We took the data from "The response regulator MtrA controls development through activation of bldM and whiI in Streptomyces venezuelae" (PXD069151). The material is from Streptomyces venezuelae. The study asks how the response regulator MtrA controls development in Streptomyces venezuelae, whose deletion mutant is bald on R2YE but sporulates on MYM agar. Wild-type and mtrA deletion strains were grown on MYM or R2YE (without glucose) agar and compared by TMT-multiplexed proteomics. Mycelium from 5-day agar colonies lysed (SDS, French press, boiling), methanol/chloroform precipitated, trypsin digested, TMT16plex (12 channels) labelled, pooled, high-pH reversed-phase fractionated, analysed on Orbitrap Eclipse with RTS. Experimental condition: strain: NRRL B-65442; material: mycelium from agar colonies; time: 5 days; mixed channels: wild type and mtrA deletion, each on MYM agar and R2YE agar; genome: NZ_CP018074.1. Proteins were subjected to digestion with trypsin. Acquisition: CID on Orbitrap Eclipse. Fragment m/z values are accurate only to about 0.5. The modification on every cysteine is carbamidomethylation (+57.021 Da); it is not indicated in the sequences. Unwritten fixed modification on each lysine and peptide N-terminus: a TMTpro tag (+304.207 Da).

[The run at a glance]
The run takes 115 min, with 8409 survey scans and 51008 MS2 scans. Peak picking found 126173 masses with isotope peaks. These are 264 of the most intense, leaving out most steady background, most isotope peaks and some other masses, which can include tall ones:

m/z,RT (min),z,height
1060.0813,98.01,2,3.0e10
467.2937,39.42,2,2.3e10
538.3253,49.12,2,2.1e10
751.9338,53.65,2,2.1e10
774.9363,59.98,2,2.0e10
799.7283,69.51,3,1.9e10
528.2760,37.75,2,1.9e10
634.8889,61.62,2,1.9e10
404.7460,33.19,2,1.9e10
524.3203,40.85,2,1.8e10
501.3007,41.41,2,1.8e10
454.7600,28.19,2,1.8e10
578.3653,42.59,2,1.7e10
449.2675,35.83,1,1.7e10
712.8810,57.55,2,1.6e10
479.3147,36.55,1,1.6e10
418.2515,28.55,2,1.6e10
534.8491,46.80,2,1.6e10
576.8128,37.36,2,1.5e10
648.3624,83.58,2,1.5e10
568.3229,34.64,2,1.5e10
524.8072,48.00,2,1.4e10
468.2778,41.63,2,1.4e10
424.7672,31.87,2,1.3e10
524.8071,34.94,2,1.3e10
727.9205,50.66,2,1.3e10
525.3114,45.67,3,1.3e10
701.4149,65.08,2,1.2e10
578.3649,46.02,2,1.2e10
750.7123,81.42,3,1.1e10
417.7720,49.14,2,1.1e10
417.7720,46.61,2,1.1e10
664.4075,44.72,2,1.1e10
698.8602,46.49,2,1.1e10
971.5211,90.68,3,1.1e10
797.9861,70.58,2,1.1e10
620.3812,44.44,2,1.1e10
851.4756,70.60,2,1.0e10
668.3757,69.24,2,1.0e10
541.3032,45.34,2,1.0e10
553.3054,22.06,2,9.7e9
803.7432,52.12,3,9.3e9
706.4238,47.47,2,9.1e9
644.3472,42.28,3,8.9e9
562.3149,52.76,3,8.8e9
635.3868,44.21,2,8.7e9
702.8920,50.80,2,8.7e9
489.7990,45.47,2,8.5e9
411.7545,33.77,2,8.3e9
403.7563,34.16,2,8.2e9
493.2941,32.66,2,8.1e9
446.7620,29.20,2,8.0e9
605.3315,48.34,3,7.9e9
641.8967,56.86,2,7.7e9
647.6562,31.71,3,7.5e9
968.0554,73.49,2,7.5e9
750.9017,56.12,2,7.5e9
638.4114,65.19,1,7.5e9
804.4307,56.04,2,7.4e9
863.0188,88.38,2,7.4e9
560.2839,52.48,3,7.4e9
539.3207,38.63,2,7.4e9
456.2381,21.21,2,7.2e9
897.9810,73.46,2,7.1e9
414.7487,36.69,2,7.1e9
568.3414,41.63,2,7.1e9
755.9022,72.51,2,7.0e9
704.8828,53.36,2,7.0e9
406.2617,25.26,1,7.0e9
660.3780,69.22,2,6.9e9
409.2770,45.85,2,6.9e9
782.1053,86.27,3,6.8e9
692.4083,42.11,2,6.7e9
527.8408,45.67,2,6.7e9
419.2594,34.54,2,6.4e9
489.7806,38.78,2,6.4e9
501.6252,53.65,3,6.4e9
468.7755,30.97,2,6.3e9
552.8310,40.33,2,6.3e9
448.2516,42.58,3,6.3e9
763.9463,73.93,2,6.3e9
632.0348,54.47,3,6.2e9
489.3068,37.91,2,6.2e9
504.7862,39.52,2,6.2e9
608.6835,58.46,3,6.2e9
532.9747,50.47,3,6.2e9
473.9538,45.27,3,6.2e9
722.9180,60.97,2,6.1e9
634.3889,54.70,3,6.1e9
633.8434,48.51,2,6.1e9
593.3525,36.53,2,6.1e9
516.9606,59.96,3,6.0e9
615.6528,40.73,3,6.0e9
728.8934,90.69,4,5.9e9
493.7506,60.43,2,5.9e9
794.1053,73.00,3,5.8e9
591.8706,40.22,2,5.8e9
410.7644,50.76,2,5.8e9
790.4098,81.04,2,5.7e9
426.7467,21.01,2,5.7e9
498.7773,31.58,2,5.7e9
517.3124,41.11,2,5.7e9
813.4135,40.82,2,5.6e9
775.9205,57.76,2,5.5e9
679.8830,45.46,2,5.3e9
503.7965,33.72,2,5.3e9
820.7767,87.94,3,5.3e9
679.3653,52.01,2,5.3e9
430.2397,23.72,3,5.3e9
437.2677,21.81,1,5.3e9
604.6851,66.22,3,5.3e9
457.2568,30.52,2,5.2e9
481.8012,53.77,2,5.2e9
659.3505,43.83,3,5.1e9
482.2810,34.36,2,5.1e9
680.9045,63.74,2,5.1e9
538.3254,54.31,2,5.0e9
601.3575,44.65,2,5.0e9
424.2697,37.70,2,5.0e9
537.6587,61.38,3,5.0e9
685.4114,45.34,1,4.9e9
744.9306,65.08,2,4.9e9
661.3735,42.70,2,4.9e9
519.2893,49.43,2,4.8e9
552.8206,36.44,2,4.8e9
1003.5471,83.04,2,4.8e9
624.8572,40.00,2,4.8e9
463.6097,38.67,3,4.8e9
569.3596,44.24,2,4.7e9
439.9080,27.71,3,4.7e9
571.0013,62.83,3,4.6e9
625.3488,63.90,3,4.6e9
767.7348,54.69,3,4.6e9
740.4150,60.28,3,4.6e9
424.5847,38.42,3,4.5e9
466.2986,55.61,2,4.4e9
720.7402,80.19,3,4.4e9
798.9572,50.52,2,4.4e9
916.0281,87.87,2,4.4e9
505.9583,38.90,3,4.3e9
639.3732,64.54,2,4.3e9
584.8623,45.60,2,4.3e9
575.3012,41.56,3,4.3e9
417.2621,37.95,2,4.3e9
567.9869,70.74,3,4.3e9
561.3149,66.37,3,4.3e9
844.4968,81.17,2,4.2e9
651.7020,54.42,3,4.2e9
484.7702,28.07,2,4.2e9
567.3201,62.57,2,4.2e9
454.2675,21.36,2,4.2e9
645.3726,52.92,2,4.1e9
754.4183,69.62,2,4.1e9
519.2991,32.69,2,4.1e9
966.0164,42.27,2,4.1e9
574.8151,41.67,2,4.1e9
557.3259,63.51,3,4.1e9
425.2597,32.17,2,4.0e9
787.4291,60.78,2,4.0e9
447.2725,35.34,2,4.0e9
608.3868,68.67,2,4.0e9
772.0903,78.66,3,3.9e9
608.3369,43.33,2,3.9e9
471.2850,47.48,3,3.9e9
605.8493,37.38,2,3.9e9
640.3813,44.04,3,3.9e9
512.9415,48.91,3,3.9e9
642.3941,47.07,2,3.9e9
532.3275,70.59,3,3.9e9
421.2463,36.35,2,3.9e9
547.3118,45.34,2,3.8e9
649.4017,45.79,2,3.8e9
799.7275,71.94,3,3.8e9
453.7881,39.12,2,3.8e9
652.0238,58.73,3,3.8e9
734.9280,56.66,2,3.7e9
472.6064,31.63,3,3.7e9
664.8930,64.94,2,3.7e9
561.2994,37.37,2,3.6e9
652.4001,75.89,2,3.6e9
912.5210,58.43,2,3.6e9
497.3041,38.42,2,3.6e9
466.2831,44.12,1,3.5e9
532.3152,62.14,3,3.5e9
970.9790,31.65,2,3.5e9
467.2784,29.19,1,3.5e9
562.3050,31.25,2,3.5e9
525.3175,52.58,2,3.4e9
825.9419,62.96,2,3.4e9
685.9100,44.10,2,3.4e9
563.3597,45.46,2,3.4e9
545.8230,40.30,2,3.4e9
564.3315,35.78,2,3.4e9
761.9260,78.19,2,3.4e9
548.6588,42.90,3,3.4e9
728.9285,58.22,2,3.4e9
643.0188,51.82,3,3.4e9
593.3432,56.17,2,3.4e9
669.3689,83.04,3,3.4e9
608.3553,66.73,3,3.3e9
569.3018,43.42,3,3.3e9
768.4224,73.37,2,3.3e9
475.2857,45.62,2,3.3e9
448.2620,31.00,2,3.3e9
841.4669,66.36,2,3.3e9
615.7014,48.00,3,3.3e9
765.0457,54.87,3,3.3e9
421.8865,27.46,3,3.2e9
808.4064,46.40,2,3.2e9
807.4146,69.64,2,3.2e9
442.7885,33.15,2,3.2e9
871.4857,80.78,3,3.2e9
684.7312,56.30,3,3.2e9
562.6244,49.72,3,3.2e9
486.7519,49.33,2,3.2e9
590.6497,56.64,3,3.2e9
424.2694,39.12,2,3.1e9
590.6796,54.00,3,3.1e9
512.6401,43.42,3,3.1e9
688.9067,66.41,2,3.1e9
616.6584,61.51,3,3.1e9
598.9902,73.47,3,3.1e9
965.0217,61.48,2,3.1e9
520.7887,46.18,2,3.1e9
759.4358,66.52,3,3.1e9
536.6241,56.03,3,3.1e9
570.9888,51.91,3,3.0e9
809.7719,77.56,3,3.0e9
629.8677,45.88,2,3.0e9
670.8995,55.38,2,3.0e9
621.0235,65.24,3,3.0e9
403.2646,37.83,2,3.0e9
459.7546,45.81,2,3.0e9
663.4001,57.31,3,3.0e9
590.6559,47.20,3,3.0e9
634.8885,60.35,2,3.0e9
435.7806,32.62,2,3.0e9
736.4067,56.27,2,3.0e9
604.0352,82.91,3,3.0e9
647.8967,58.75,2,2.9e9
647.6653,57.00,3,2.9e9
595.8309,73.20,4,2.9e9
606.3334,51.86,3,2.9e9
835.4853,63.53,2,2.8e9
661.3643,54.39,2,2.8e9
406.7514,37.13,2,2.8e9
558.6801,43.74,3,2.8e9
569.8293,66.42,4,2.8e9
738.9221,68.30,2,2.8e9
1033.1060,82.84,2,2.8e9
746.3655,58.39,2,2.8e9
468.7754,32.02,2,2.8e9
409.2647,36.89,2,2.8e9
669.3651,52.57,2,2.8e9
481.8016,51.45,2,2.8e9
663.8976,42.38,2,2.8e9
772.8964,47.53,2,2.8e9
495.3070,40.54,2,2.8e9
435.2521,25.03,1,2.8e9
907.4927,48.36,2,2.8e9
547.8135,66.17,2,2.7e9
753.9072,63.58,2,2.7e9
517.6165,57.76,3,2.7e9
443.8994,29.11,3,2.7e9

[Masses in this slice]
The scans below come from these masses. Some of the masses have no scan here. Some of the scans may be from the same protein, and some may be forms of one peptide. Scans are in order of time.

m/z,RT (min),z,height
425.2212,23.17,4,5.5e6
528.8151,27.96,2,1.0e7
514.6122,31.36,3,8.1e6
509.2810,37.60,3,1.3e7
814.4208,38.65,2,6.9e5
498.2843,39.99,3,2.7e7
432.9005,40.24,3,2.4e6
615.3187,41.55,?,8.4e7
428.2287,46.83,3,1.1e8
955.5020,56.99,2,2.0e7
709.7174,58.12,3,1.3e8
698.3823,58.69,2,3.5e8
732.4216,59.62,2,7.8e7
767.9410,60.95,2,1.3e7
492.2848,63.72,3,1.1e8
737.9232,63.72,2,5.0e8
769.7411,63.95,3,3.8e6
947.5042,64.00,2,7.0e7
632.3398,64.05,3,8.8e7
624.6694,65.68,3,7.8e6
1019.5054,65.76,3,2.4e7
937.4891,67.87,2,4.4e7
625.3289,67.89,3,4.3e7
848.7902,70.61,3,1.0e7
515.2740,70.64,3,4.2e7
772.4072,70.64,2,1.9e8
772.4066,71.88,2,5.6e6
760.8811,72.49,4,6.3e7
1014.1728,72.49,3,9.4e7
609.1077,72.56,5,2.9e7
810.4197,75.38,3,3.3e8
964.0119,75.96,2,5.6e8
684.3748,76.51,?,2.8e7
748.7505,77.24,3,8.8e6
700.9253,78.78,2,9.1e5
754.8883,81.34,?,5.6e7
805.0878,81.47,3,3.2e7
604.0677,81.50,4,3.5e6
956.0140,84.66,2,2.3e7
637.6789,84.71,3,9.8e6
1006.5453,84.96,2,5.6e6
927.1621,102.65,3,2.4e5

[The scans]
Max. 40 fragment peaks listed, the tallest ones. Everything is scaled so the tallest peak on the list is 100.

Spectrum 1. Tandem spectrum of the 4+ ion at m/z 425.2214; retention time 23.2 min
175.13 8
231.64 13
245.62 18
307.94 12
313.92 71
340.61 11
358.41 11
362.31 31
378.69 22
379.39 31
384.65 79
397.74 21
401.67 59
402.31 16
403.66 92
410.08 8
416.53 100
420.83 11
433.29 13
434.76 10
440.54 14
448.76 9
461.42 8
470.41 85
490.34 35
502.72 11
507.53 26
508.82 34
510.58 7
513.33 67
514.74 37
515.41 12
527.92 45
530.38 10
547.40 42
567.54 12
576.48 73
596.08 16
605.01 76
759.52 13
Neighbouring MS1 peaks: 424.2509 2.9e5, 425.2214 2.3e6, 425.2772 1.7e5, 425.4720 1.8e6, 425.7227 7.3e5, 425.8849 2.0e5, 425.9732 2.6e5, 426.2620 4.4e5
First choice: GQGPDHSSARPER
How sure: secure
Protein: Multifunctional 2-oxoglutarate metabolism enzyme (kgd, A0A5P2APD5)
Peak labels:
403.66 → y11³⁺
470.41 → y8²⁺
384.65 → y10³⁺
605.01 → y11²⁺
576.48 → y10²⁺
401.67 → y7²⁺
527.92 → y9²⁺
547.40 → b3
490.34 → b2
508.82 → b12³⁺
362.31 → b1
596.08 → y11-H2O²⁺
759.52 → b5
567.54 → y10-H2O²⁺
358.41 → y6²⁺
420.83 → precursor-H2O⁴⁺
530.38 → b3-NH3
448.76 → b6²⁺
461.42 → y8-H2O²⁺
175.13 → y1

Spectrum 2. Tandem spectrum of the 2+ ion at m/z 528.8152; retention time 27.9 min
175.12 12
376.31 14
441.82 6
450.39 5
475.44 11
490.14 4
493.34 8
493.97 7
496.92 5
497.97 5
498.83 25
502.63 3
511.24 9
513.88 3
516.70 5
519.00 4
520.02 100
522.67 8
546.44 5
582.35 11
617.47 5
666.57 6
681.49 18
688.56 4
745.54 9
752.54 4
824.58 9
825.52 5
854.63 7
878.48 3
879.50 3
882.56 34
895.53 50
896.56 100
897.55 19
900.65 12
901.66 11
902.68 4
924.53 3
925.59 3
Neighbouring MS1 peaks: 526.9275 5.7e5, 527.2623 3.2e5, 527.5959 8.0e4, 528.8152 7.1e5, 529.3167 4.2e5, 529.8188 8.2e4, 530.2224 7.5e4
First choice: AVAAAHGR
How sure: secure
Protein: Oxidoreductase (DEJ51_27900, A0A5P2DTA7)
Peak labels:
520.02 → precursor-H2O²⁺
882.56 → b7
681.49 → y7
376.31 → b1
175.12 → y1
582.35 → y6
475.44 → b2
511.24 → y5
493.34 → y5-H2O
854.63 → a7
441.82 → b7²⁺
617.47 → b4
825.52 → b6
546.44 → b3
688.56 → b5

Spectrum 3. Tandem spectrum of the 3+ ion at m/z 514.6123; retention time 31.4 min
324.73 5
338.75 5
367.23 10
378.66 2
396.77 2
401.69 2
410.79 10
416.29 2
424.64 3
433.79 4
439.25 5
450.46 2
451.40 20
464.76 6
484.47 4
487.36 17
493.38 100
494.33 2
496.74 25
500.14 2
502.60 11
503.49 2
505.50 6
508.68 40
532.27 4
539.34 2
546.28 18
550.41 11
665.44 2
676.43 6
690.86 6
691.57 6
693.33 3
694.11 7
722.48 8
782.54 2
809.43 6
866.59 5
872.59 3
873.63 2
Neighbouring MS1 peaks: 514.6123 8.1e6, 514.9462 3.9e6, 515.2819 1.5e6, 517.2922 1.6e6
First choice: SM[Oxidation]HGSGDVK
How sure: secure
Protein: Multifunctional 2-oxoglutarate metabolism enzyme (kgd, A0A5P2APD5)
Peak labels:
493.38 → y7-H2O²⁺
508.68 → precursor-H2O³⁺
496.74 → b7²⁺
451.40 → y1
546.28 → b8²⁺
550.41 → y2
502.60 → y7²⁺
410.79 → b5²⁺
367.23 → b4²⁺
722.48 → y4
676.43 → b3
809.43 → y5
866.59 → y6
338.75 → b3²⁺
439.25 → b6²⁺
433.79 → y6²⁺
665.44 → y3
539.34 → b2

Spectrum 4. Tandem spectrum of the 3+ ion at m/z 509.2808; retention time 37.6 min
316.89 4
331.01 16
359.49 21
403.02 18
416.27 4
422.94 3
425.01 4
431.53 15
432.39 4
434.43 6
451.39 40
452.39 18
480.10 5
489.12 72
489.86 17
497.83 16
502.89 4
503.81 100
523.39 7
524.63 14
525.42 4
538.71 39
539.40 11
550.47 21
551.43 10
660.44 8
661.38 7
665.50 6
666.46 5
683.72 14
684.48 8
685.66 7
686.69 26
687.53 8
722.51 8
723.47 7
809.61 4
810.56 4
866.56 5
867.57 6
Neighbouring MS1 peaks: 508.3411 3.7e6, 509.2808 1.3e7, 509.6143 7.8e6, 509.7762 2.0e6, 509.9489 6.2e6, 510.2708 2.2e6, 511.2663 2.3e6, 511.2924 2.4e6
Relative to scan 3, the neutral mass is about 15.99 Da lighter. Shared peaks include scan 3's y1, y2, y3, y4, y5 and y6. Shifted by that mass, divided by the ion's charge: that scan's b2 to 523.39, b3 to 660.44, b3²⁺ to 331.01, b4²⁺ to 359.49, b5²⁺ to 403.02.
First choice: SMHGSGDVK
How sure: secure
Protein: Multifunctional 2-oxoglutarate metabolism enzyme (kgd, A0A5P2APD5)
Peak labels:
489.12 → b7²⁺
451.39 → y1
538.71 → b8²⁺
359.49 → b4²⁺
550.47 → y2
403.02 → b5²⁺
331.01 → b3²⁺
431.53 → b6²⁺
551.43 → y2 13C
722.51 → y4
660.44 → b3
523.39 → b2
665.50 → y3
866.56 → y6
809.61 → y5

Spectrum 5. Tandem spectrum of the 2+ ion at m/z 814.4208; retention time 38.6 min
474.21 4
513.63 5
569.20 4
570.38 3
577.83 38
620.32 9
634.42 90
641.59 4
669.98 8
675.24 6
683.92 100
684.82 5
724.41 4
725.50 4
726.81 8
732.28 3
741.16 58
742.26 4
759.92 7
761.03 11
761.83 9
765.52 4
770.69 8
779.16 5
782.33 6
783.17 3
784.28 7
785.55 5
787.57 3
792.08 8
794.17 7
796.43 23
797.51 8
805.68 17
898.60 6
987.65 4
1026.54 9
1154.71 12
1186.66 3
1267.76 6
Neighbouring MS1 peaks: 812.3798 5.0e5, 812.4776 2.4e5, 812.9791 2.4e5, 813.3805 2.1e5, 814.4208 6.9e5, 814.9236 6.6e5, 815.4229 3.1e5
First choice: HQAEQQQLVNE
How sure: secure
Protein: Multifunctional 2-oxoglutarate metabolism enzyme (kgd, A0A5P2APD5)
Peak labels:
683.92 → b9²⁺
634.42 → b8²⁺
741.16 → b10²⁺
577.83 → b7²⁺
805.68 → precursor-H2O²⁺
1154.71 → b7
1026.54 → b6
770.69 → b4
898.60 → b5
1267.76 → b8
641.59 → b3
987.65 → y8
474.21 → y4
1186.66 → y10

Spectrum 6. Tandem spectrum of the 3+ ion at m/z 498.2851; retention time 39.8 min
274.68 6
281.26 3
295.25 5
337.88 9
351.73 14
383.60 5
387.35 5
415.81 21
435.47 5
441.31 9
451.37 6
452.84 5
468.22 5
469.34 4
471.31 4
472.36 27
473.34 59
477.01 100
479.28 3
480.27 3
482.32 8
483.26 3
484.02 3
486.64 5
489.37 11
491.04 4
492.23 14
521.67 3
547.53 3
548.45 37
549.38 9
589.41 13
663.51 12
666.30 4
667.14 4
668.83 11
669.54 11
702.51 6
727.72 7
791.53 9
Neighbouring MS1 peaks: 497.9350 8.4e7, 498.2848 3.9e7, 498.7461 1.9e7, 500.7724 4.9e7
First choice: M[Oxidation]HIQDPK
How sure: secure
Protein: Multifunctional 2-oxoglutarate metabolism enzyme (kgd, A0A5P2APD5)
Peak labels:
473.34 → b5²⁺
548.45 → y2
415.81 → b4²⁺
351.73 → b3²⁺
589.41 → b2
663.51 → y3
791.53 → y4
549.38 → y2 13C
451.37 → y1
702.51 → b3
295.25 → b2²⁺
452.84 → y5²⁺

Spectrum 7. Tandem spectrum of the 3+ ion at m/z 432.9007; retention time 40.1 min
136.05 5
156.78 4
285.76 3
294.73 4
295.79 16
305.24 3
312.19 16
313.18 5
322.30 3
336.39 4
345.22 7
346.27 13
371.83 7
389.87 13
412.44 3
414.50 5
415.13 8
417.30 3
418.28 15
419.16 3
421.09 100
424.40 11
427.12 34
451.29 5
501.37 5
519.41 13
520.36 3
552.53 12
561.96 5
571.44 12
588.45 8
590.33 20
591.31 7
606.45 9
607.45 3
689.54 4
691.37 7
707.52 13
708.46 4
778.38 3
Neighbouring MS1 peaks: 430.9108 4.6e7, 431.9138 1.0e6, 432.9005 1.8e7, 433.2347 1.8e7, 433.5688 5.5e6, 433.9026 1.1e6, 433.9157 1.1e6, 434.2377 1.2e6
First choice: LTSTYDHR
How sure: secure
Protein: Multifunctional 2-oxoglutarate metabolism enzyme (kgd, A0A5P2APD5)
Peak labels:
590.33 → y4
295.79 → y4²⁺
312.19 → y2
418.28 → b1
519.41 → b2
346.27 → y5²⁺
389.87 → y6²⁺
707.52 → b4
606.45 → b3
588.45 → b3-H2O
691.37 → y5
591.31 → y4 13C
345.22 → b4-H2O²⁺
501.37 → b2-H2O
136.05 → Y immonium
561.96 → b7²⁺
708.46 → b4 13C
156.78 → y2²⁺
520.36 → b2 13C
607.45 → b3 13C
419.16 → b1 13C
778.38 → y6

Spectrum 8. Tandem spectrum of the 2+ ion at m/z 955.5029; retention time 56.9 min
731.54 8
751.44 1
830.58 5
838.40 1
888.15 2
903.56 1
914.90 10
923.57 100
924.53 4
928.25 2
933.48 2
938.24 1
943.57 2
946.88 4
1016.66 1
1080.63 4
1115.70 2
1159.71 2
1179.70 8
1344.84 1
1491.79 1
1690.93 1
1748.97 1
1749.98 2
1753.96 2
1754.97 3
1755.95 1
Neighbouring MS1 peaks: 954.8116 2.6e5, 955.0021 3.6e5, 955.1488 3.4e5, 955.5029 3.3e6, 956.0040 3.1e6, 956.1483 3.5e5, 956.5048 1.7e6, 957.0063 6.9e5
First choice: NM[Oxidation]NASLEVPTATSVR
How sure: uncertain
Lower-ranked matches: NM[Oxidation]NASIEVPTATSVR, uncertain
These differ only by I and L, which have the same mass.
Protein: Multifunctional 2-oxoglutarate metabolism enzyme (kgd, A0A5P2APD5)
Peak labels, taking the likeliest candidate:
923.57 → a6
731.54 → y7
1179.70 → b8
830.58 → y8
1080.63 → b7
1159.71 → y11
751.44 → b4

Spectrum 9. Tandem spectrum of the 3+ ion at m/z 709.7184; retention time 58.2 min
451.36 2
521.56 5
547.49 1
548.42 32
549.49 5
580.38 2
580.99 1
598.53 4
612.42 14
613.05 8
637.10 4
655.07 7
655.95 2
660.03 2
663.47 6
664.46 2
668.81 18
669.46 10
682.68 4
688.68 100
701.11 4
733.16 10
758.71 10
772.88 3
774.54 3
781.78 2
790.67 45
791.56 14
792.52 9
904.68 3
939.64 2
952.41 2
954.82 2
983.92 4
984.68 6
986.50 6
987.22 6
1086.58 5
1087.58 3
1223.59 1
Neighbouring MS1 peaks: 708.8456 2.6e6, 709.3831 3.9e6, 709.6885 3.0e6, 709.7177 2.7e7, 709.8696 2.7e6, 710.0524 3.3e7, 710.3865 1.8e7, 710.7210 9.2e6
Against scan 6, the neutral mass is about 634.30 Da heavier. The peaks in common include that scan's y1, y2 and y4. Moved by the same mass, divided by the ion's charge: scan 6's b2 to 1223.59 (b8 here), b2²⁺ to 612.42 (b8²⁺ here), b5²⁺ to 790.67 (b11²⁺ here).
First choice: TTGVEFM[Oxidation]HIQDPK
How sure: secure
Protein: Multifunctional 2-oxoglutarate metabolism enzyme (kgd, A0A5P2APD5)
Peak labels:
790.67 → b11²⁺
548.42 → y2
668.81 → b9²⁺ or y8²⁺
612.42 → b8²⁺
791.56 → y4
733.16 → y9²⁺ or b10²⁺
521.56 → y6²⁺
549.49 → y2 13C
1086.58 → b7
904.68 → y5
1087.58 → b7 13C
451.36 → y1
939.64 → b6
1223.59 → b8

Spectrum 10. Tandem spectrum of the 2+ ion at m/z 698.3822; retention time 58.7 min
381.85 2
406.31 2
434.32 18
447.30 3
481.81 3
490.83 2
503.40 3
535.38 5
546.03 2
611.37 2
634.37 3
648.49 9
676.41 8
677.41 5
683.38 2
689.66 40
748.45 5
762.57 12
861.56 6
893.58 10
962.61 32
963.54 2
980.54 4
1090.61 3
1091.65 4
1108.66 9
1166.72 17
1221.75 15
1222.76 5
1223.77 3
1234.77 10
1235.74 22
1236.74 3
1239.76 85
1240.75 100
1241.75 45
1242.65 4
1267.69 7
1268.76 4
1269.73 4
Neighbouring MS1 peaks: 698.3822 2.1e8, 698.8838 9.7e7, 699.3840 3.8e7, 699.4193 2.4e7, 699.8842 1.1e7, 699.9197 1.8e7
First choice: ETLNMSQLR
How sure: secure
Protein: Multifunctional 2-oxoglutarate metabolism enzyme (kgd, A0A5P2APD5)
Peak labels:
689.66 → precursor-H2O²⁺
962.61 → y8
434.32 → b1
1221.75 → b8
762.57 → b4
893.58 → b5
648.49 → b3
1108.66 → b7
861.56 → y7
1222.76 → b8 13C
748.45 → y6
535.38 → b2
980.54 → b6
1091.65 → b7-NH3
634.37 → y5
503.40 → y4
481.81 → y8²⁺
1090.61 → b7-H2O
406.31 → a1

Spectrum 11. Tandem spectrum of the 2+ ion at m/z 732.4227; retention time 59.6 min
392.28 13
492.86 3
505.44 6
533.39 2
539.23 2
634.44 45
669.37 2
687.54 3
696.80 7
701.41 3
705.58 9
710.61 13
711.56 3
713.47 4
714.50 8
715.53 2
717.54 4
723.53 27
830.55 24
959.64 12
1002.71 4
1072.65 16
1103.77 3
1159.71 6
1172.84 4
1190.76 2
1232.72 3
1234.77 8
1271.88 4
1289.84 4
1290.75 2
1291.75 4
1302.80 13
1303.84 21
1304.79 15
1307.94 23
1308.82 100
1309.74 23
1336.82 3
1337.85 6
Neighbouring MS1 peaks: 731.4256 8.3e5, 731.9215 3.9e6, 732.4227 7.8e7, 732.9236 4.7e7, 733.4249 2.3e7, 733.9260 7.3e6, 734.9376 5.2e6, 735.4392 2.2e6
First choice: SLEVPTATSVR
How sure: uncertain
Lower-ranked matches: SIEVPTATSVR, uncertain
These differ only by I and L, which have the same mass.
Protein: Multifunctional 2-oxoglutarate metabolism enzyme (kgd, A0A5P2APD5)
Peak labels, taking the likeliest candidate:
634.44 → y6 or b3
723.53 → precursor-H2O²⁺
830.55 → y8 or b5
1072.65 → y10
392.28 → b1
959.64 → y9
705.58 → a4
714.50 → y7-NH3
505.44 → b2
1002.71 → b7
1289.84 → b10
1271.88 → b10-H2O
713.47 → y7-H2O
1172.84 → b9-H2O
1103.77 → b8
1190.76 → b9
533.39 → y5
1290.75 → b10 13C

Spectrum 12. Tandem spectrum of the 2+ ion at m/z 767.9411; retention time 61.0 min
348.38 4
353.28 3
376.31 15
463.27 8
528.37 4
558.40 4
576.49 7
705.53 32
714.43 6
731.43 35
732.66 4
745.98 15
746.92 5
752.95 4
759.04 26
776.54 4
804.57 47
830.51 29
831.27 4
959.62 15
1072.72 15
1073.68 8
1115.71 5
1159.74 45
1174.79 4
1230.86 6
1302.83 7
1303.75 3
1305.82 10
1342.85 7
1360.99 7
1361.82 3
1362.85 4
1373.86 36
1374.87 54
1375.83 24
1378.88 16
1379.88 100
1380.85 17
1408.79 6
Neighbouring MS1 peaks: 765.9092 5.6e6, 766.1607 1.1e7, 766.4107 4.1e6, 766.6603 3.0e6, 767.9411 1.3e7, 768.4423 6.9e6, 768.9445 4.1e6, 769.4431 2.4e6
First choice: ASLEVPTATSVR
How sure: uncertain
Lower-ranked matches: ASIEVPTATSVR, uncertain
These differ only by I and L, which have the same mass.
Protein: Multifunctional 2-oxoglutarate metabolism enzyme (kgd, A0A5P2APD5)
Peak labels, taking the likeliest candidate:
804.57 → b5
1159.74 → y11
731.43 → y7
705.53 → b4
830.51 → y8
759.04 → precursor-H2O²⁺
1072.72 → y10
959.62 → y9
376.31 → b1
1073.68 → b8
463.27 → b2
1360.99 → b11
576.49 → b3
1342.85 → b11-H2O
714.43 → y7-NH3
348.38 → a1
776.54 → a5
558.40 → b3-H2O
1174.79 → b9
1361.82 → b11 13C

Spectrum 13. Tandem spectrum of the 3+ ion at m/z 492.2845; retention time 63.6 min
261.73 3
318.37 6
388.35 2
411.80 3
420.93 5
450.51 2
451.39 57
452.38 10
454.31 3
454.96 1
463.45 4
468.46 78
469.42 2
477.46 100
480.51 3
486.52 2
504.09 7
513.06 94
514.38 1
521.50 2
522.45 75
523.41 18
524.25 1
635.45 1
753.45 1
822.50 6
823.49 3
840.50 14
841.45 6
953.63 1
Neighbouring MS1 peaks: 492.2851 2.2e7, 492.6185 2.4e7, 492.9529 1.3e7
First choice: AFDDSLAK
How sure: secure
Protein: Oxidoreductase (DEJ51_27900, A0A5P2DTA7)
Peak labels:
513.06 → b7²⁺
468.46 → b6-H2O²⁺
522.45 → y2
451.39 → y1
840.50 → b5
452.38 → y1 13C
822.50 → b5-H2O
318.37 → y3²⁺
841.45 → b5 13C
420.93 → b5²⁺
411.80 → b5-H2O²⁺
261.73 → y2²⁺
823.49 → b5-H2O 13C
486.52 → precursor-H2O³⁺
753.45 → b4
953.63 → b6

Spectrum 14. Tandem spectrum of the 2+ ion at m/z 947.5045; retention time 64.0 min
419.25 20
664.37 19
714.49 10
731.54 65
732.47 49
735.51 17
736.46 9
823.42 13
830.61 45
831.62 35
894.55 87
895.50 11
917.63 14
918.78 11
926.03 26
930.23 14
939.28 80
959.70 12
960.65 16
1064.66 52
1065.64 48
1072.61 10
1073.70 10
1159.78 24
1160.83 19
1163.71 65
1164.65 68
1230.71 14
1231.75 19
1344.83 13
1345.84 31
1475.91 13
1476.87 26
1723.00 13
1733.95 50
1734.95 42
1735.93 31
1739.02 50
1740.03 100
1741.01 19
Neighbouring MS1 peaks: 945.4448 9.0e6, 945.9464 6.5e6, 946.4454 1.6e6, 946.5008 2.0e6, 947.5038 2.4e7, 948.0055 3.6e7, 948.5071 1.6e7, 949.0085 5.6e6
First choice: NMNASLEVPTATSVR
How sure: uncertain
Lower-ranked matches: NMNASIEVPTATSVR, uncertain
These differ only by I and L, which have the same mass.
Protein: Multifunctional 2-oxoglutarate metabolism enzyme (kgd, A0A5P2APD5)
Peak labels, taking the likeliest candidate:
731.54 → y7
1163.71 → b8
1064.66 → b7
830.61 → y8
1159.78 → y11
419.25 → b1
664.37 → b3
1160.83 → y11 13C
735.51 → b4
1230.71 → y12
917.63 → b6-H2O
1344.83 → y13
1475.91 → y14
959.70 → y9
1072.61 → y10
714.49 → y7-NH3
736.46 → b4 13C

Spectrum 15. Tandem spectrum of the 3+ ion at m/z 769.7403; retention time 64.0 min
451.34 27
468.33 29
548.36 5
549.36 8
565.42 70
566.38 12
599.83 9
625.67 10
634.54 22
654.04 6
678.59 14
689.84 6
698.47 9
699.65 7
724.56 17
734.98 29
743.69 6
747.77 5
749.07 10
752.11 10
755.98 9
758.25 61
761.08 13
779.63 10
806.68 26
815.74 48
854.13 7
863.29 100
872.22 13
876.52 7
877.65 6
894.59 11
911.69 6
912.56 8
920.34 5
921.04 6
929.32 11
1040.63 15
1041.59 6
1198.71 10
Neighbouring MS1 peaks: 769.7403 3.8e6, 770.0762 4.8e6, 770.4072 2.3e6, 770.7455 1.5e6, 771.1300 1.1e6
First choice: YPAEFQGTSQDTLNK
How sure: secure
Protein: Multifunctional 2-oxoglutarate metabolism enzyme (kgd, A0A5P2APD5)
Peak labels:
863.29 → b13-H2O²⁺ or y13-H2O²⁺
565.42 → y2 or b2
815.74 → b12²⁺
468.33 → b1
451.34 → y1
806.68 → b12-H2O²⁺
634.54 → y9²⁺ or b9-H2O²⁺
1040.63 → b6
678.59 → y3
872.22 → y13²⁺ or b13²⁺
929.32 → b14²⁺
894.59 → y5
1198.71 → b8
779.63 → y4
599.83 → b8²⁺
755.98 → b11-H2O²⁺
698.47 → y10²⁺ or b10-H2O²⁺
912.56 → b5
549.36 → b7²⁺
876.52 → y5-H2O
1041.59 → b6 13C
911.69 → y14-H2O²⁺

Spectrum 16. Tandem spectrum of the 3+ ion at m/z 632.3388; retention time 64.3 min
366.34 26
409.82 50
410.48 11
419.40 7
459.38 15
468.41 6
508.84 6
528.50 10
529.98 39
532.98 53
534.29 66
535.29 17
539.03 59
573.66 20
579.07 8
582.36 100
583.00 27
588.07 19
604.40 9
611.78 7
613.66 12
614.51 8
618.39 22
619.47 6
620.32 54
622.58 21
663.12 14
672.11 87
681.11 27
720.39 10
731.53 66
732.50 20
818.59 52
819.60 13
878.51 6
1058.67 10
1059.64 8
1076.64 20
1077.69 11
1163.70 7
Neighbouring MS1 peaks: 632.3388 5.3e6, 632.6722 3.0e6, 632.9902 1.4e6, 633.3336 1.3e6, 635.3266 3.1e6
First choice: NMNASLEVPTATSVR via the M+1 peak
How sure: outside chance
Lower-ranked matches: NMNASIEVPTATSVR via the M+1 peak, outside chance
These differ only by I and L, which have the same mass.
Protein: Multifunctional 2-oxoglutarate metabolism enzyme (kgd, A0A5P2APD5), if the peptide is right
Peak labels, taking the likeliest candidate:
582.36 → b8²⁺
731.53 → y7
532.98 → b7²⁺
366.34 → y7²⁺
732.50 → y7 13C
1163.70 → b8
419.40 → b1
468.41 → b6²⁺

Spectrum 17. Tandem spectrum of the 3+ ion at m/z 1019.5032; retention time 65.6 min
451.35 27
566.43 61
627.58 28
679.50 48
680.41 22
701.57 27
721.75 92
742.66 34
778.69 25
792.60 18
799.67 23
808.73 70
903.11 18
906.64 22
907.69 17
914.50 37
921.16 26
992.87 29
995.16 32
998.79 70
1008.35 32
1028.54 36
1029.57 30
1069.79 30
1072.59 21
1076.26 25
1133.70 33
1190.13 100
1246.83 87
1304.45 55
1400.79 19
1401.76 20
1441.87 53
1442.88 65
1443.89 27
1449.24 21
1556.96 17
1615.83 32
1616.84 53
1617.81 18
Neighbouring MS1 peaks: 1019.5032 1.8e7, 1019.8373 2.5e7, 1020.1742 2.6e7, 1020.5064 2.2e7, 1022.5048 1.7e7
First choice: GHNEGDNPQFTNPQM[Oxidation]YNLIDK
How sure: secure
Protein: Multifunctional 2-oxoglutarate metabolism enzyme (kgd, A0A5P2APD5)
Peak labels:
721.75 → y9²⁺
808.73 → b12²⁺
566.43 → y2
1441.87 → y9
679.50 → y3
914.50 → b6
1028.54 → b7
1615.83 → b12
1069.79 → y6
627.58 → b9²⁺
451.35 → y1
921.16 → b14²⁺
1076.26 → b16²⁺
778.69 → y10²⁺
799.67 → b12-H2O²⁺ or b5
906.64 → y5
680.41 → y3 13C
1401.76 → b10 13C
1400.79 → b10
792.60 → y4

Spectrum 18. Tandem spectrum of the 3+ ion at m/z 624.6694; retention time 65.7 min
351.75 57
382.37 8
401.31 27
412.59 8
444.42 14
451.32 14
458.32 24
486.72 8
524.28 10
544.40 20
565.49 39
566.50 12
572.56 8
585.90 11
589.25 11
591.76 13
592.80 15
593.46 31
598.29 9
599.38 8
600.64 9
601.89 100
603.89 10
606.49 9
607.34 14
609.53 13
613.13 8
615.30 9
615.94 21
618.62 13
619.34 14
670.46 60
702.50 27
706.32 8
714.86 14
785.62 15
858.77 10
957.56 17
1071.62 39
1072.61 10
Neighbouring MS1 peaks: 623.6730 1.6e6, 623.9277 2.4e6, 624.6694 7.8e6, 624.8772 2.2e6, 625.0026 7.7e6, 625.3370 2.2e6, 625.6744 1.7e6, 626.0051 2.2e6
First choice: IFHVNGDDPEAVVR
How sure: secure
Protein: Multifunctional 2-oxoglutarate metabolism enzyme (kgd, A0A5P2APD5)
Peak labels:
601.89 → b8²⁺
670.46 → y6
351.75 → b3²⁺
565.49 → b2
1071.62 → y10
702.50 → b3
401.31 → b4²⁺
458.32 → b5²⁺
544.40 → b7²⁺
957.56 → y9
785.62 → y7
714.86 → b10²⁺
444.42 → y4
566.50 → b2 13C
585.90 → y11²⁺
1072.61 → y10 13C
486.72 → b6²⁺

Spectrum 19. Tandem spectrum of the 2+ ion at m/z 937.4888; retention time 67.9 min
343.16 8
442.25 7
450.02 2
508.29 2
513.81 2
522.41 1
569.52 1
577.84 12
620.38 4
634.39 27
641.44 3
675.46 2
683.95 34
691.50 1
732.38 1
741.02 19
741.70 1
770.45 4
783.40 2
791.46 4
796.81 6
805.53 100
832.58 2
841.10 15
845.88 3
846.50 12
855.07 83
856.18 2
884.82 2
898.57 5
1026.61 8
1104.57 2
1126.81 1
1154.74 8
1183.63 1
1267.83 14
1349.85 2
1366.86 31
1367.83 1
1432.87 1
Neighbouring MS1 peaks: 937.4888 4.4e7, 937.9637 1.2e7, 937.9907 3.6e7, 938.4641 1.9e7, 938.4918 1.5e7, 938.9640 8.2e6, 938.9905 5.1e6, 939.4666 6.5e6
Against scan 5, the neutral mass is about 246.14 Da heavier. Recurring here: scan 5's b5, b6, b7, b7²⁺, b8, b8²⁺, b9²⁺ and b10²⁺.
First choice: HQAEQQQLVNEVF
How sure: secure
Protein: Multifunctional 2-oxoglutarate metabolism enzyme (kgd, A0A5P2APD5)
Peak labels:
805.53 → b11²⁺
855.07 → b12²⁺
683.95 → b9²⁺
1366.86 → b9
634.39 → b8²⁺
741.02 → b10²⁺
1267.83 → b8
577.84 → b7²⁺
1154.74 → b7
1026.61 → b6
442.25 → b1
898.57 → b5
770.45 → b4
641.44 → b3
1104.57 → y9
508.29 → y4
1367.83 → b9 13C

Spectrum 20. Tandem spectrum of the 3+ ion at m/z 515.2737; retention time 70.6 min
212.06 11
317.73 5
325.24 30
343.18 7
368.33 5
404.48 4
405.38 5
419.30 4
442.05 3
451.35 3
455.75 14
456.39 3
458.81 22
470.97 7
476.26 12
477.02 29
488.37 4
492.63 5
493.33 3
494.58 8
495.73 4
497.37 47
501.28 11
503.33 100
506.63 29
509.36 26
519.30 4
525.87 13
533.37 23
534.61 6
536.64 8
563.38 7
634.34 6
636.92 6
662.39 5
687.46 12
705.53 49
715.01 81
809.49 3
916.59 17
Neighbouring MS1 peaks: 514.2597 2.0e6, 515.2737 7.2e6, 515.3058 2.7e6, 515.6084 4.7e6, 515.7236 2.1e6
First choice: VEEFTTGGFRP
How sure: secure
Protein: Multifunctional 2-oxoglutarate metabolism enzyme (kgd, A0A5P2APD5)
Peak labels:
715.01 → b10²⁺
497.37 → b6-H2O²⁺ or y9-H2O²⁺
506.63 → b6²⁺ or y9²⁺
509.36 → precursor-H2O³⁺
533.37 → b2 or y5
455.75 → b5²⁺
525.87 → b7-H2O²⁺
476.26 → y4
563.38 → b8²⁺
636.92 → b9²⁺
368.33 → y7²⁺
662.39 → b3
317.73 → y6²⁺
419.30 → y3
404.48 → b1
809.49 → b4
442.05 → y8²⁺

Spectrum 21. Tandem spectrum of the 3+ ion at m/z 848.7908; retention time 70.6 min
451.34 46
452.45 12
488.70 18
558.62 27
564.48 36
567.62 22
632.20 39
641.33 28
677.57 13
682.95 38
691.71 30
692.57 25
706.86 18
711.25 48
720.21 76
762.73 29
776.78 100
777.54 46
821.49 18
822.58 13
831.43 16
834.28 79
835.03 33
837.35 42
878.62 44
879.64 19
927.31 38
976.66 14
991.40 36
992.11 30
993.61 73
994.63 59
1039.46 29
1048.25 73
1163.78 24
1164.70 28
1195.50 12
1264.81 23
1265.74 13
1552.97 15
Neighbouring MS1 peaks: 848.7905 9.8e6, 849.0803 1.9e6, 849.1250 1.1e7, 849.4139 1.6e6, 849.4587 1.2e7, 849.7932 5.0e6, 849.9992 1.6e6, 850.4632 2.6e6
First choice: YHLGAEGTFTGLDGEQIK
How sure: secure
Protein: a variant or close relative of Multifunctional 2-oxoglutarate metabolism enzyme (kgd, A0A5P2APD5)
Peak labels:
776.78 → b12²⁺
834.28 → b13²⁺
720.21 → b11²⁺
993.61 → y6
451.34 → y1
878.62 → y5
927.31 → b15²⁺
991.40 → b16²⁺
564.48 → y2
691.71 → b10²⁺
641.33 → b9²⁺
692.57 → y3
1163.78 → y8
1264.81 → y9
567.62 → b8²⁺
879.64 → y5 13C
706.86 → y10²⁺
821.49 → y4
976.66 → y6-NH3
1265.74 → y9 13C
452.45 → y1 13C

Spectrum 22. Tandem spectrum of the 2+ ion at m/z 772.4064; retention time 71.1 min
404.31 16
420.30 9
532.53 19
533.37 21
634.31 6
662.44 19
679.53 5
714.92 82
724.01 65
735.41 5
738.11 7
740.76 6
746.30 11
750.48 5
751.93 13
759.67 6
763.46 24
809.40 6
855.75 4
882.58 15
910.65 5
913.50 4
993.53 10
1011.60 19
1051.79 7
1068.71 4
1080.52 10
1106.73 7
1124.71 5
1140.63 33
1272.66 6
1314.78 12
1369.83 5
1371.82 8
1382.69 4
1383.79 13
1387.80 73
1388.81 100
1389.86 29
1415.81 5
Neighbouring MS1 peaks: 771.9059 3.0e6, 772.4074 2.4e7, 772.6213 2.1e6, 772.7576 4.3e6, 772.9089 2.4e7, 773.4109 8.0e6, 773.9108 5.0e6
Same neutral mass as scan 20, at another charge. Shared peaks include that scan's b1, b3, b4 and b10²⁺.
First choice: VEEFTTGGFRP
How sure: secure
Protein: Multifunctional 2-oxoglutarate metabolism enzyme (kgd, A0A5P2APD5)
Peak labels:
714.92 → b10²⁺
1140.63 → y10
763.46 → precursor-H2O²⁺
533.37 → y5 or b2
1011.60 → y9 or b6
662.44 → b3
404.31 → b1
882.58 → y8
993.53 → y9-H2O or b6-H2O
1272.66 → b9
809.40 → b4
735.41 → y7
910.65 → b5
1068.71 → b7

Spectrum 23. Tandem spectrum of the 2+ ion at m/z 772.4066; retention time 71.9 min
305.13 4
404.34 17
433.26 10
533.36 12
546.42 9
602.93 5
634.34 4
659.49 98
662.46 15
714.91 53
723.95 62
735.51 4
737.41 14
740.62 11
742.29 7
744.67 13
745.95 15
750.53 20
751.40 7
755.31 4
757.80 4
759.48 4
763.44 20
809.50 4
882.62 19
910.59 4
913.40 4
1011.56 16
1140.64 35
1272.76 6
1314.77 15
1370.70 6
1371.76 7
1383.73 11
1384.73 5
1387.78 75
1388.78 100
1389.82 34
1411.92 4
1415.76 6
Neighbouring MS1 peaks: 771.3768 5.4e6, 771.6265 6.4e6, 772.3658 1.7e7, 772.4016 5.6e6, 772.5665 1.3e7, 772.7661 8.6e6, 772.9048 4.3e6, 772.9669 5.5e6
The same precursor as scan 22. The peaks in common include that scan's b3, b4, b5, b9, b10²⁺, y7, y8 and y10.
First choice: VEEFTTGGFRP
How sure: secure
Protein: Multifunctional 2-oxoglutarate metabolism enzyme (kgd, A0A5P2APD5)
Peak labels:
714.91 → b10²⁺
1140.64 → y10
763.44 → precursor-H2O²⁺
882.62 → y8
404.34 → b1
1011.56 → y9 or b6
662.46 → b3
533.36 → y5 or b2
1272.76 → b9
735.51 → y7
1411.92 → b10-NH3
910.59 → b5
809.50 → b4

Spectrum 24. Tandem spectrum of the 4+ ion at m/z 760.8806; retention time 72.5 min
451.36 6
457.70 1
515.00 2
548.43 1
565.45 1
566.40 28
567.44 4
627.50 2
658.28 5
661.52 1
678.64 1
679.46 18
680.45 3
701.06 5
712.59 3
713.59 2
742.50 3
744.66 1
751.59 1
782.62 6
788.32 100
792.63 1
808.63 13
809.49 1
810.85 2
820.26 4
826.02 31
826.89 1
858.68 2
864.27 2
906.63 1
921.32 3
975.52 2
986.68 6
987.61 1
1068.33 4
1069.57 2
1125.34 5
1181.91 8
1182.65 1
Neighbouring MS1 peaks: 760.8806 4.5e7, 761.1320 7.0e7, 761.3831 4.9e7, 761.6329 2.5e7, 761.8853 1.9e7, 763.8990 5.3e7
Against scan 17, this peptide measures about 15.99 Da lighter. The peaks in common include scan 17's b9²⁺, b12²⁺, y1, y2 and y3. Shifted by that mass, divided by the ion's charge: scan 17's b16²⁺ to 1068.33.
First choice: GHNEGDNPQFTNPQMYNLIDK
How sure: secure
Protein: Multifunctional 2-oxoglutarate metabolism enzyme (kgd, A0A5P2APD5)
Peak labels:
566.40 → y2
679.46 → y3
808.63 → b12²⁺
1181.91 → b18²⁺
451.36 → y1
986.68 → b15²⁺
701.06 → b10²⁺
567.44 → y2 13C
1068.33 → b16²⁺
680.45 → y3 13C
742.50 → b4
627.50 → b9²⁺
515.00 → b7²⁺

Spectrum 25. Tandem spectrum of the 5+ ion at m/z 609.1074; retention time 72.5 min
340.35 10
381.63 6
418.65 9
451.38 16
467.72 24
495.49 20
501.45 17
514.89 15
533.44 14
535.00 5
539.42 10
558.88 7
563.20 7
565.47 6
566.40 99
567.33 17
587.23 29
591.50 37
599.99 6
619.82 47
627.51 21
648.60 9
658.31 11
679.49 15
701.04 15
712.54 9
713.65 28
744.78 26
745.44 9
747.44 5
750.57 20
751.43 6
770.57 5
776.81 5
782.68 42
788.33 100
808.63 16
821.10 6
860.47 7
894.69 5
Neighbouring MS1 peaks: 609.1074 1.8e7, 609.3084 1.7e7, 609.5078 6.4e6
First choice: GHNEGDNPQFTNPQMYNLIDK via the M+1 peak
How sure: secure
Protein: Multifunctional 2-oxoglutarate metabolism enzyme (kgd, A0A5P2APD5)
Peak labels:
566.40 → y2
713.65 → y9²⁺
627.51 → b9²⁺
567.33 → y2 13C
451.38 → y1
808.63 → b12²⁺
679.49 → y3
514.89 → b7²⁺
701.04 → b10²⁺
340.35 → y3²⁺
821.10 → y11²⁺
770.57 → y10²⁺
894.69 → y12²⁺

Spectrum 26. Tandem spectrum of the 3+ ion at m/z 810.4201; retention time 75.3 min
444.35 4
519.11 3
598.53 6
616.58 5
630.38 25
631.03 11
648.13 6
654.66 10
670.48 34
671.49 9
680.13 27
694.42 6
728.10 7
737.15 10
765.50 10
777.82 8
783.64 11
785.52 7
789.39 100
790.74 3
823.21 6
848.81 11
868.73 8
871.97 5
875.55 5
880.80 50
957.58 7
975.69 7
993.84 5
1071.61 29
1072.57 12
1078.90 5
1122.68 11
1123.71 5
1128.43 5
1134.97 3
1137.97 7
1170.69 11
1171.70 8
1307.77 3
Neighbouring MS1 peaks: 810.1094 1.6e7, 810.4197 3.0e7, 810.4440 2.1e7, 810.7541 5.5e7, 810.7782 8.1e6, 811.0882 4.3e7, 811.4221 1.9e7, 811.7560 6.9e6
Compared with scan 18, this peptide measures about 557.25 Da heavier. Shared peaks include that scan's y4, y6, y7, y9 and y10. Moved by the same mass, divided by the ion's charge: that scan's b2 to 1122.68 (b7 here), b3²⁺ to 630.38 (b8²⁺ here), b4²⁺ to 680.13 (b9²⁺ here), b5²⁺ to 737.15 (b10²⁺ here), b7²⁺ to 823.21 (b12²⁺ here).
First choice: M[Oxidation]IEAPIFHVNGDDPEAVVR
How sure: secure
Protein: Multifunctional 2-oxoglutarate metabolism enzyme (kgd, A0A5P2APD5)
Peak labels:
880.80 → b13²⁺
670.48 → y6
1071.61 → y10
680.13 → b9²⁺
630.38 → b8²⁺
1072.57 → y10 13C
1170.69 → y11
1122.68 → b7
654.66 → y12²⁺
737.15 → b10²⁺
765.50 → b4 or b11²⁺
671.49 → y6 13C
868.73 → y16²⁺
1171.70 → y11 13C
785.52 → y7
975.69 → b6
957.58 → y9
694.42 → b3
823.21 → b12²⁺
1123.71 → b7 13C
993.84 → b15²⁺
1128.43 → b18²⁺
1078.90 → b17²⁺
444.35 → y4
1307.77 → y12

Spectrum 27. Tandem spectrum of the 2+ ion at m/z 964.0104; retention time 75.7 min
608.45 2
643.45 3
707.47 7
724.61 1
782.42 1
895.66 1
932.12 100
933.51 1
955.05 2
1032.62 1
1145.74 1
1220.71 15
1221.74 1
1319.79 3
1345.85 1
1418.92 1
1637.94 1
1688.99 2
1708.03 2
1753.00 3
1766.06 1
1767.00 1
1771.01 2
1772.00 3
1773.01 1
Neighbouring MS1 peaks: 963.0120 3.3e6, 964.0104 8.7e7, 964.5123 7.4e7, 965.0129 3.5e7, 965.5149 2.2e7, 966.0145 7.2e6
First choice: GM[Oxidation]VVPVEITVYEDR
How sure: secure
Protein: Large ribosomal subunit protein uL11 (rplK, A0A5P1ZQF3)
Peak labels:
1220.71 → y10
707.47 → b4
1319.79 → y11
1753.00 → b13
608.45 → b3
1637.94 → b12
1145.74 → b8
1032.62 → b7
1345.85 → b10
1221.74 → y10 13C
782.42 → y6

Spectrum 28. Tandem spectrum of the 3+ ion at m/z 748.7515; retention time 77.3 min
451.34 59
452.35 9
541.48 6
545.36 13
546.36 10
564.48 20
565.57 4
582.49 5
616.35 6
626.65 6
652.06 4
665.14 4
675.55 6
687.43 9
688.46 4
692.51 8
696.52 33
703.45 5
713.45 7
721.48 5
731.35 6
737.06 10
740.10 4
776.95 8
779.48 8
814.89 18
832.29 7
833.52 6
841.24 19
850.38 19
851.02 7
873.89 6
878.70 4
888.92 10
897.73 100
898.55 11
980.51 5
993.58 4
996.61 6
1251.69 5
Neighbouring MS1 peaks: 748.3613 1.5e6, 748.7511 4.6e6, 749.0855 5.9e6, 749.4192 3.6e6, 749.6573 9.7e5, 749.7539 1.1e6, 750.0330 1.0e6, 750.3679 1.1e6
Against scan 21, the neutral mass is about 300.12 Da lighter. The peaks in common include scan 21's y1, y2, y3, y5 and y6. Shifted by that mass, divided by the ion's charge: scan 21's b10²⁺ to 541.48 (b8²⁺ here).
First choice: LGAEGTFTGLDGEQIK
How sure: secure
Protein: a variant or close relative of Multifunctional 2-oxoglutarate metabolism enzyme (kgd, A0A5P2APD5)
Peak labels:
897.73 → b15²⁺
451.34 → y1
564.48 → y2
841.24 → b14²⁺ or y13-H2O²⁺
850.38 → y13²⁺
452.35 → y1 13C
692.51 → y3
541.48 → b8²⁺
833.52 → b6
980.51 → b7
703.45 → b12-H2O²⁺
1251.69 → b10
582.49 → y8²⁺
565.57 → y2 13C
878.70 → y5
993.58 → y6

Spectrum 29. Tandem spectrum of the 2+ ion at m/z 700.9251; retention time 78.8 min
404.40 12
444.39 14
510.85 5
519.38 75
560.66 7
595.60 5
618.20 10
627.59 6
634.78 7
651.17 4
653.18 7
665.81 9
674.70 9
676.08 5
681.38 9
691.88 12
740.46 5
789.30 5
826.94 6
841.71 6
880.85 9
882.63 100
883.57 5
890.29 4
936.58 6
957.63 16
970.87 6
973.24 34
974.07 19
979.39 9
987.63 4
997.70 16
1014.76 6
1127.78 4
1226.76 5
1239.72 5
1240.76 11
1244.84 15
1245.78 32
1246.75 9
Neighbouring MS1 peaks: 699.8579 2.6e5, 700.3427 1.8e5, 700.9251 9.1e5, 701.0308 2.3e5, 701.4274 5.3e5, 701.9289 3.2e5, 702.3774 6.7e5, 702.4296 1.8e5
First choice: VDPVIEGIVR
How sure: uncertain
Lower-ranked matches: VDPVLEGIVR, uncertain
These differ only by I and L, which have the same mass.
Protein: Multifunctional 2-oxoglutarate metabolism enzyme (kgd, A0A5P2APD5)
Peak labels, taking the likeliest candidate:
882.63 → y8
519.38 → b2
997.70 → y9
957.63 → b6
444.39 → y4
691.88 → precursor-H2O²⁺
404.40 → b1
1014.76 → b7
883.57 → y8 13C
1226.76 → b9
1127.78 → b8

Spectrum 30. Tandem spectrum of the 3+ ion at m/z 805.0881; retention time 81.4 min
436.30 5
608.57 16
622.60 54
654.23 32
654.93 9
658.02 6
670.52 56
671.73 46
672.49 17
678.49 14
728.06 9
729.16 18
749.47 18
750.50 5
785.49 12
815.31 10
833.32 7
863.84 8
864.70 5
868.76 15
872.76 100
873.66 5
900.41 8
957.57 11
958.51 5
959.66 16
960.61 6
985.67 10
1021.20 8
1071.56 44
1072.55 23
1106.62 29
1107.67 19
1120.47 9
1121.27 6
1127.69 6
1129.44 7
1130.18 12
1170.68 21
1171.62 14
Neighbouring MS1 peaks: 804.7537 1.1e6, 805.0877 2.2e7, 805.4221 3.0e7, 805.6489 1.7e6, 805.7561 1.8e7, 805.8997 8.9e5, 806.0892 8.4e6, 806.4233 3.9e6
Against scan 26, the neutral mass is about 16.00 Da lighter. Recurring here: that scan's y6, y7, y9, y10, y11, y12²⁺ and y16²⁺. Shifted by that mass, divided by the ion's charge: that scan's b3 to 678.49, b6 to 959.66, b7 to 1106.62, b10²⁺ to 729.16, b12²⁺ to 815.31.
First choice: MIEAPIFHVNGDDPEAVVR
How sure: secure
Protein: Multifunctional 2-oxoglutarate metabolism enzyme (kgd, A0A5P2APD5)
Peak labels:
872.76 → b13²⁺
670.52 → y6
622.60 → b8²⁺ or y17³⁺
1071.56 → y10
654.23 → y12²⁺
1106.62 → b7
1072.55 → y10 13C
1170.68 → y11
1107.67 → b7 13C
729.16 → b10²⁺
749.47 → b4
959.66 → b6
868.76 → y16²⁺
678.49 → b3
1171.62 → y11 13C
785.49 → y7
957.57 → y9
815.31 → b12²⁺
985.67 → b15²⁺
728.06 → y13²⁺
1120.47 → b18²⁺
1021.20 → b16²⁺
900.41 → y8
833.32 → y15²⁺
960.61 → b6 13C
436.30 → b1
958.51 → y9 13C
750.50 → b4 13C

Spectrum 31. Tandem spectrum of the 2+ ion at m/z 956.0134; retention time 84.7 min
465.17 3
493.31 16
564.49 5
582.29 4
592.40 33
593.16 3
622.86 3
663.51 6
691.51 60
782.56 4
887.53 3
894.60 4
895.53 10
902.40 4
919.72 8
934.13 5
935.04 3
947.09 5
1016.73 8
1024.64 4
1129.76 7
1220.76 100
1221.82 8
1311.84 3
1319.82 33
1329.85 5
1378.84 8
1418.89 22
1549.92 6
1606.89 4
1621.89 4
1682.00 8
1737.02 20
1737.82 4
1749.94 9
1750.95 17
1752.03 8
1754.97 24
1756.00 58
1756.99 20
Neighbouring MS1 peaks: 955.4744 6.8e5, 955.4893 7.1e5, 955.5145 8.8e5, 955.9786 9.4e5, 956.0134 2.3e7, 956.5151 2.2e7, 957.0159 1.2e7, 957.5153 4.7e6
Relative to scan 27, the neutral mass is about 15.99 Da lighter. The peaks in common include that scan's y6, y10 and y11. Shifted by that mass: scan 27's b3 to 592.40, b4 to 691.51, b7 to 1016.73, b8 to 1129.76, b10 to 1329.85.
First choice: GMVVPVEITVYEDR
How sure: secure
Protein: Large ribosomal subunit protein uL11 (rplK, A0A5P1ZQF3)
Peak labels:
1220.76 → y10
691.51 → b4
1319.82 → y11
592.40 → b3
1418.89 → y12
1737.02 → b13
493.31 → b2
895.53 → y7
1016.73 → b7
1221.82 → y10 13C
1129.76 → b8
1549.92 → y13
663.51 → a4
1329.85 → b10
947.09 → precursor-H2O²⁺
564.49 → a3
1621.89 → b12
582.29 → y4
1737.82 → b13 13C
1024.64 → y8
782.56 → y6
887.53 → b6
1311.84 → b10-H2O

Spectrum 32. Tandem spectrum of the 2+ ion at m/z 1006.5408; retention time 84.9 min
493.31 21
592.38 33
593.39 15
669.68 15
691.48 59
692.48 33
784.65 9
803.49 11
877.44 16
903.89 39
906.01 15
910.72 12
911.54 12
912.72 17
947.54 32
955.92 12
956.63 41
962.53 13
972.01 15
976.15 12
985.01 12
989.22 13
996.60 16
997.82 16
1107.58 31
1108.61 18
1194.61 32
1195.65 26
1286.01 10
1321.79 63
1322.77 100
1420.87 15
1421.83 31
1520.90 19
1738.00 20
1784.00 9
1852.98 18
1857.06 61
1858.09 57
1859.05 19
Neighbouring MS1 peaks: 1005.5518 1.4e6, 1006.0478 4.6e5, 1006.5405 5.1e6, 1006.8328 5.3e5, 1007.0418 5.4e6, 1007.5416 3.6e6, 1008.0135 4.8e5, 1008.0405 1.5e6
First choice: GMVVPVEITVYEDRT
How sure: outside chance
Protein: Large ribosomal subunit protein uL11 (rplK, A0A5P1ZQF3), if the peptide is right
Peak labels:
1321.79 → y11
691.48 → b4
592.38 → b3
692.48 → b4 13C
493.31 → b2
996.60 → y8
593.39 → b3 13C
1420.87 → y12

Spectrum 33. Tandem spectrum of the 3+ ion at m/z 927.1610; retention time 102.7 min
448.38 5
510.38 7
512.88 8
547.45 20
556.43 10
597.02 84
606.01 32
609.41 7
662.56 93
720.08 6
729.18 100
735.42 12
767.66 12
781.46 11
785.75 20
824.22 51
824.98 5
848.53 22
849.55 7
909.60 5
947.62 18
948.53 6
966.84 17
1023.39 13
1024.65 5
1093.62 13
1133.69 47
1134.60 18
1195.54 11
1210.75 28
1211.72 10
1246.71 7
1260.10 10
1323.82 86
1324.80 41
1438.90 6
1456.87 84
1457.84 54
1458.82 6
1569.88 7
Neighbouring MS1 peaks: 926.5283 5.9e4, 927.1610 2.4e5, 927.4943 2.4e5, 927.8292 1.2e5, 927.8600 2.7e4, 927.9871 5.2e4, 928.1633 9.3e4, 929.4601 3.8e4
First choice: FSLEGGESVIPLLDAVLDSAAESR
How sure: uncertain
Lower-ranked matches: FSLEGGESVIPLLDAVIDSAAESR, uncertain
These differ only by I and L, which have the same mass.
Protein: Multifunctional 2-oxoglutarate metabolism enzyme (kgd, A0A5P2APD5)
Peak labels, taking the likeliest candidate:
729.18 → y14²⁺
662.56 → b10²⁺
1323.82 → b10
1456.87 → y14
1457.84 → y14 13C
824.22 → b13²⁺
1133.69 → y11
1324.80 → b10 13C
606.01 → b9²⁺
1210.75 → b9
848.53 → y8
785.75 → y15²⁺
1134.60 → y11 13C
947.62 → y9
966.84 → b16²⁺
1023.39 → b17²⁺
1093.62 → b8-H2O
735.42 → y7
767.66 → b12²⁺
781.46 → b4
1195.54 → b21²⁺
556.43 → b8²⁺
1211.72 → b9 13C
1260.10 → b22²⁺
512.88 → b7²⁺
1246.71 → y12
849.55 → y8 13C
1569.88 → y15
948.53 → y9 13C
1438.90 → y14-H2O
720.08 → y14-H2O²⁺
448.38 → b6²⁺
1024.65 → b7

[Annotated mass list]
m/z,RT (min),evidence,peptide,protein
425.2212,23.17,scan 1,GQGPDHSSARPER,kgd
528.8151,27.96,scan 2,AVAAAHGR,Oxidoreductase (A0A5P2DTA7)
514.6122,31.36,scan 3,SM[Oxidation]HGSGDVK,kgd
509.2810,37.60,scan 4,SMHGSGDVK,kgd
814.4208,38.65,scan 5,HQAEQQQLVNE,kgd
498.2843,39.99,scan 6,M[Oxidation]HIQDPK,kgd
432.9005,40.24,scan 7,LTSTYDHR,kgd
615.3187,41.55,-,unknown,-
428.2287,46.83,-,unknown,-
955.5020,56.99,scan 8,NM[Oxidation]NASLEVPTATSVR (I or L uncertain),kgd
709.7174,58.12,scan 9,TTGVEFM[Oxidation]HIQDPK,kgd
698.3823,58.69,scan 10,ETLNMSQLR,kgd
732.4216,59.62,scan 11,SLEVPTATSVR (I or L uncertain),kgd
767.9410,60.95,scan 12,ASLEVPTATSVR (I or L uncertain),kgd
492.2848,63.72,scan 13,AFDDSLAK,Oxidoreductase (A0A5P2DTA7)
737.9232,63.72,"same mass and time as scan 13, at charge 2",AFDDSLAK,Oxidoreductase (A0A5P2DTA7)
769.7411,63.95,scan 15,YPAEFQGTSQDTLNK,kgd
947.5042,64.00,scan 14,NMNASLEVPTATSVR (I or L uncertain),kgd
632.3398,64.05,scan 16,NMNASLEVPTATSVR via the M+1 peak (only a guess),"kgd, if the peptide is right"
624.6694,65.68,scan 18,IFHVNGDDPEAVVR,kgd
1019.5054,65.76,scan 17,GHNEGDNPQFTNPQM[Oxidation]YNLIDK,kgd
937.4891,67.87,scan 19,HQAEQQQLVNEVF,kgd
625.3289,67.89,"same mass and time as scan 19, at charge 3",HQAEQQQLVNEVF,kgd
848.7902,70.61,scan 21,YHLGAEGTFTGLDGEQIK,a variant or close relative of kgd
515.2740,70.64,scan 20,VEEFTTGGFRP,kgd
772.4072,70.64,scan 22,VEEFTTGGFRP,kgd
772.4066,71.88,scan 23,VEEFTTGGFRP,kgd
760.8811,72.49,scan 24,GHNEGDNPQFTNPQMYNLIDK,kgd
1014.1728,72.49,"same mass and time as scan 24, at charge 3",GHNEGDNPQFTNPQMYNLIDK,kgd
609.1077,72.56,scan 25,GHNEGDNPQFTNPQMYNLIDK via the M+1 peak,kgd
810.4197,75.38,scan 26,M[Oxidation]IEAPIFHVNGDDPEAVVR,kgd
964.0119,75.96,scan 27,GM[Oxidation]VVPVEITVYEDR,rplK
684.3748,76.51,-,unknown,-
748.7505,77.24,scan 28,LGAEGTFTGLDGEQIK,a variant or close relative of kgd
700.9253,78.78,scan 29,VDPVIEGIVR (I or L uncertain),kgd
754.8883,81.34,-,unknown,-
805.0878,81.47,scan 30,MIEAPIFHVNGDDPEAVVR,kgd
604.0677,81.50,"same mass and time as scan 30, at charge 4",MIEAPIFHVNGDDPEAVVR,kgd
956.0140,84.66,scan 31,GMVVPVEITVYEDR,rplK
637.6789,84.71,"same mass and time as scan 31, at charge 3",GMVVPVEITVYEDR,rplK
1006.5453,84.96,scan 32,GMVVPVEITVYEDRT (only a guess),"rplK, if the peptide is right"
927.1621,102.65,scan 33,FSLEGGESVIPLLDAVLDSAAESR (I or L uncertain),kgd

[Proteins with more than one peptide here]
- Scans 1, 3, 4, 5, 6, 7, 8, 9, 10, 11, 12, 14, 15, 17, 18, 19, 20, 21, 22, 23, 24, 25, 26, 28, 29, 30 and 33: 20 peptides of Multifunctional 2-oxoglutarate metabolism enzyme (kgd, A0A5P2APD5) or of its close relatives. Scan 16 may belong here too.
- Scans 2 and 13: 2 peptides of Oxidoreductase (DEJ51_27900, A0A5P2DTA7). These scans cover residues 93-100 and 208-215 of its 282 residues.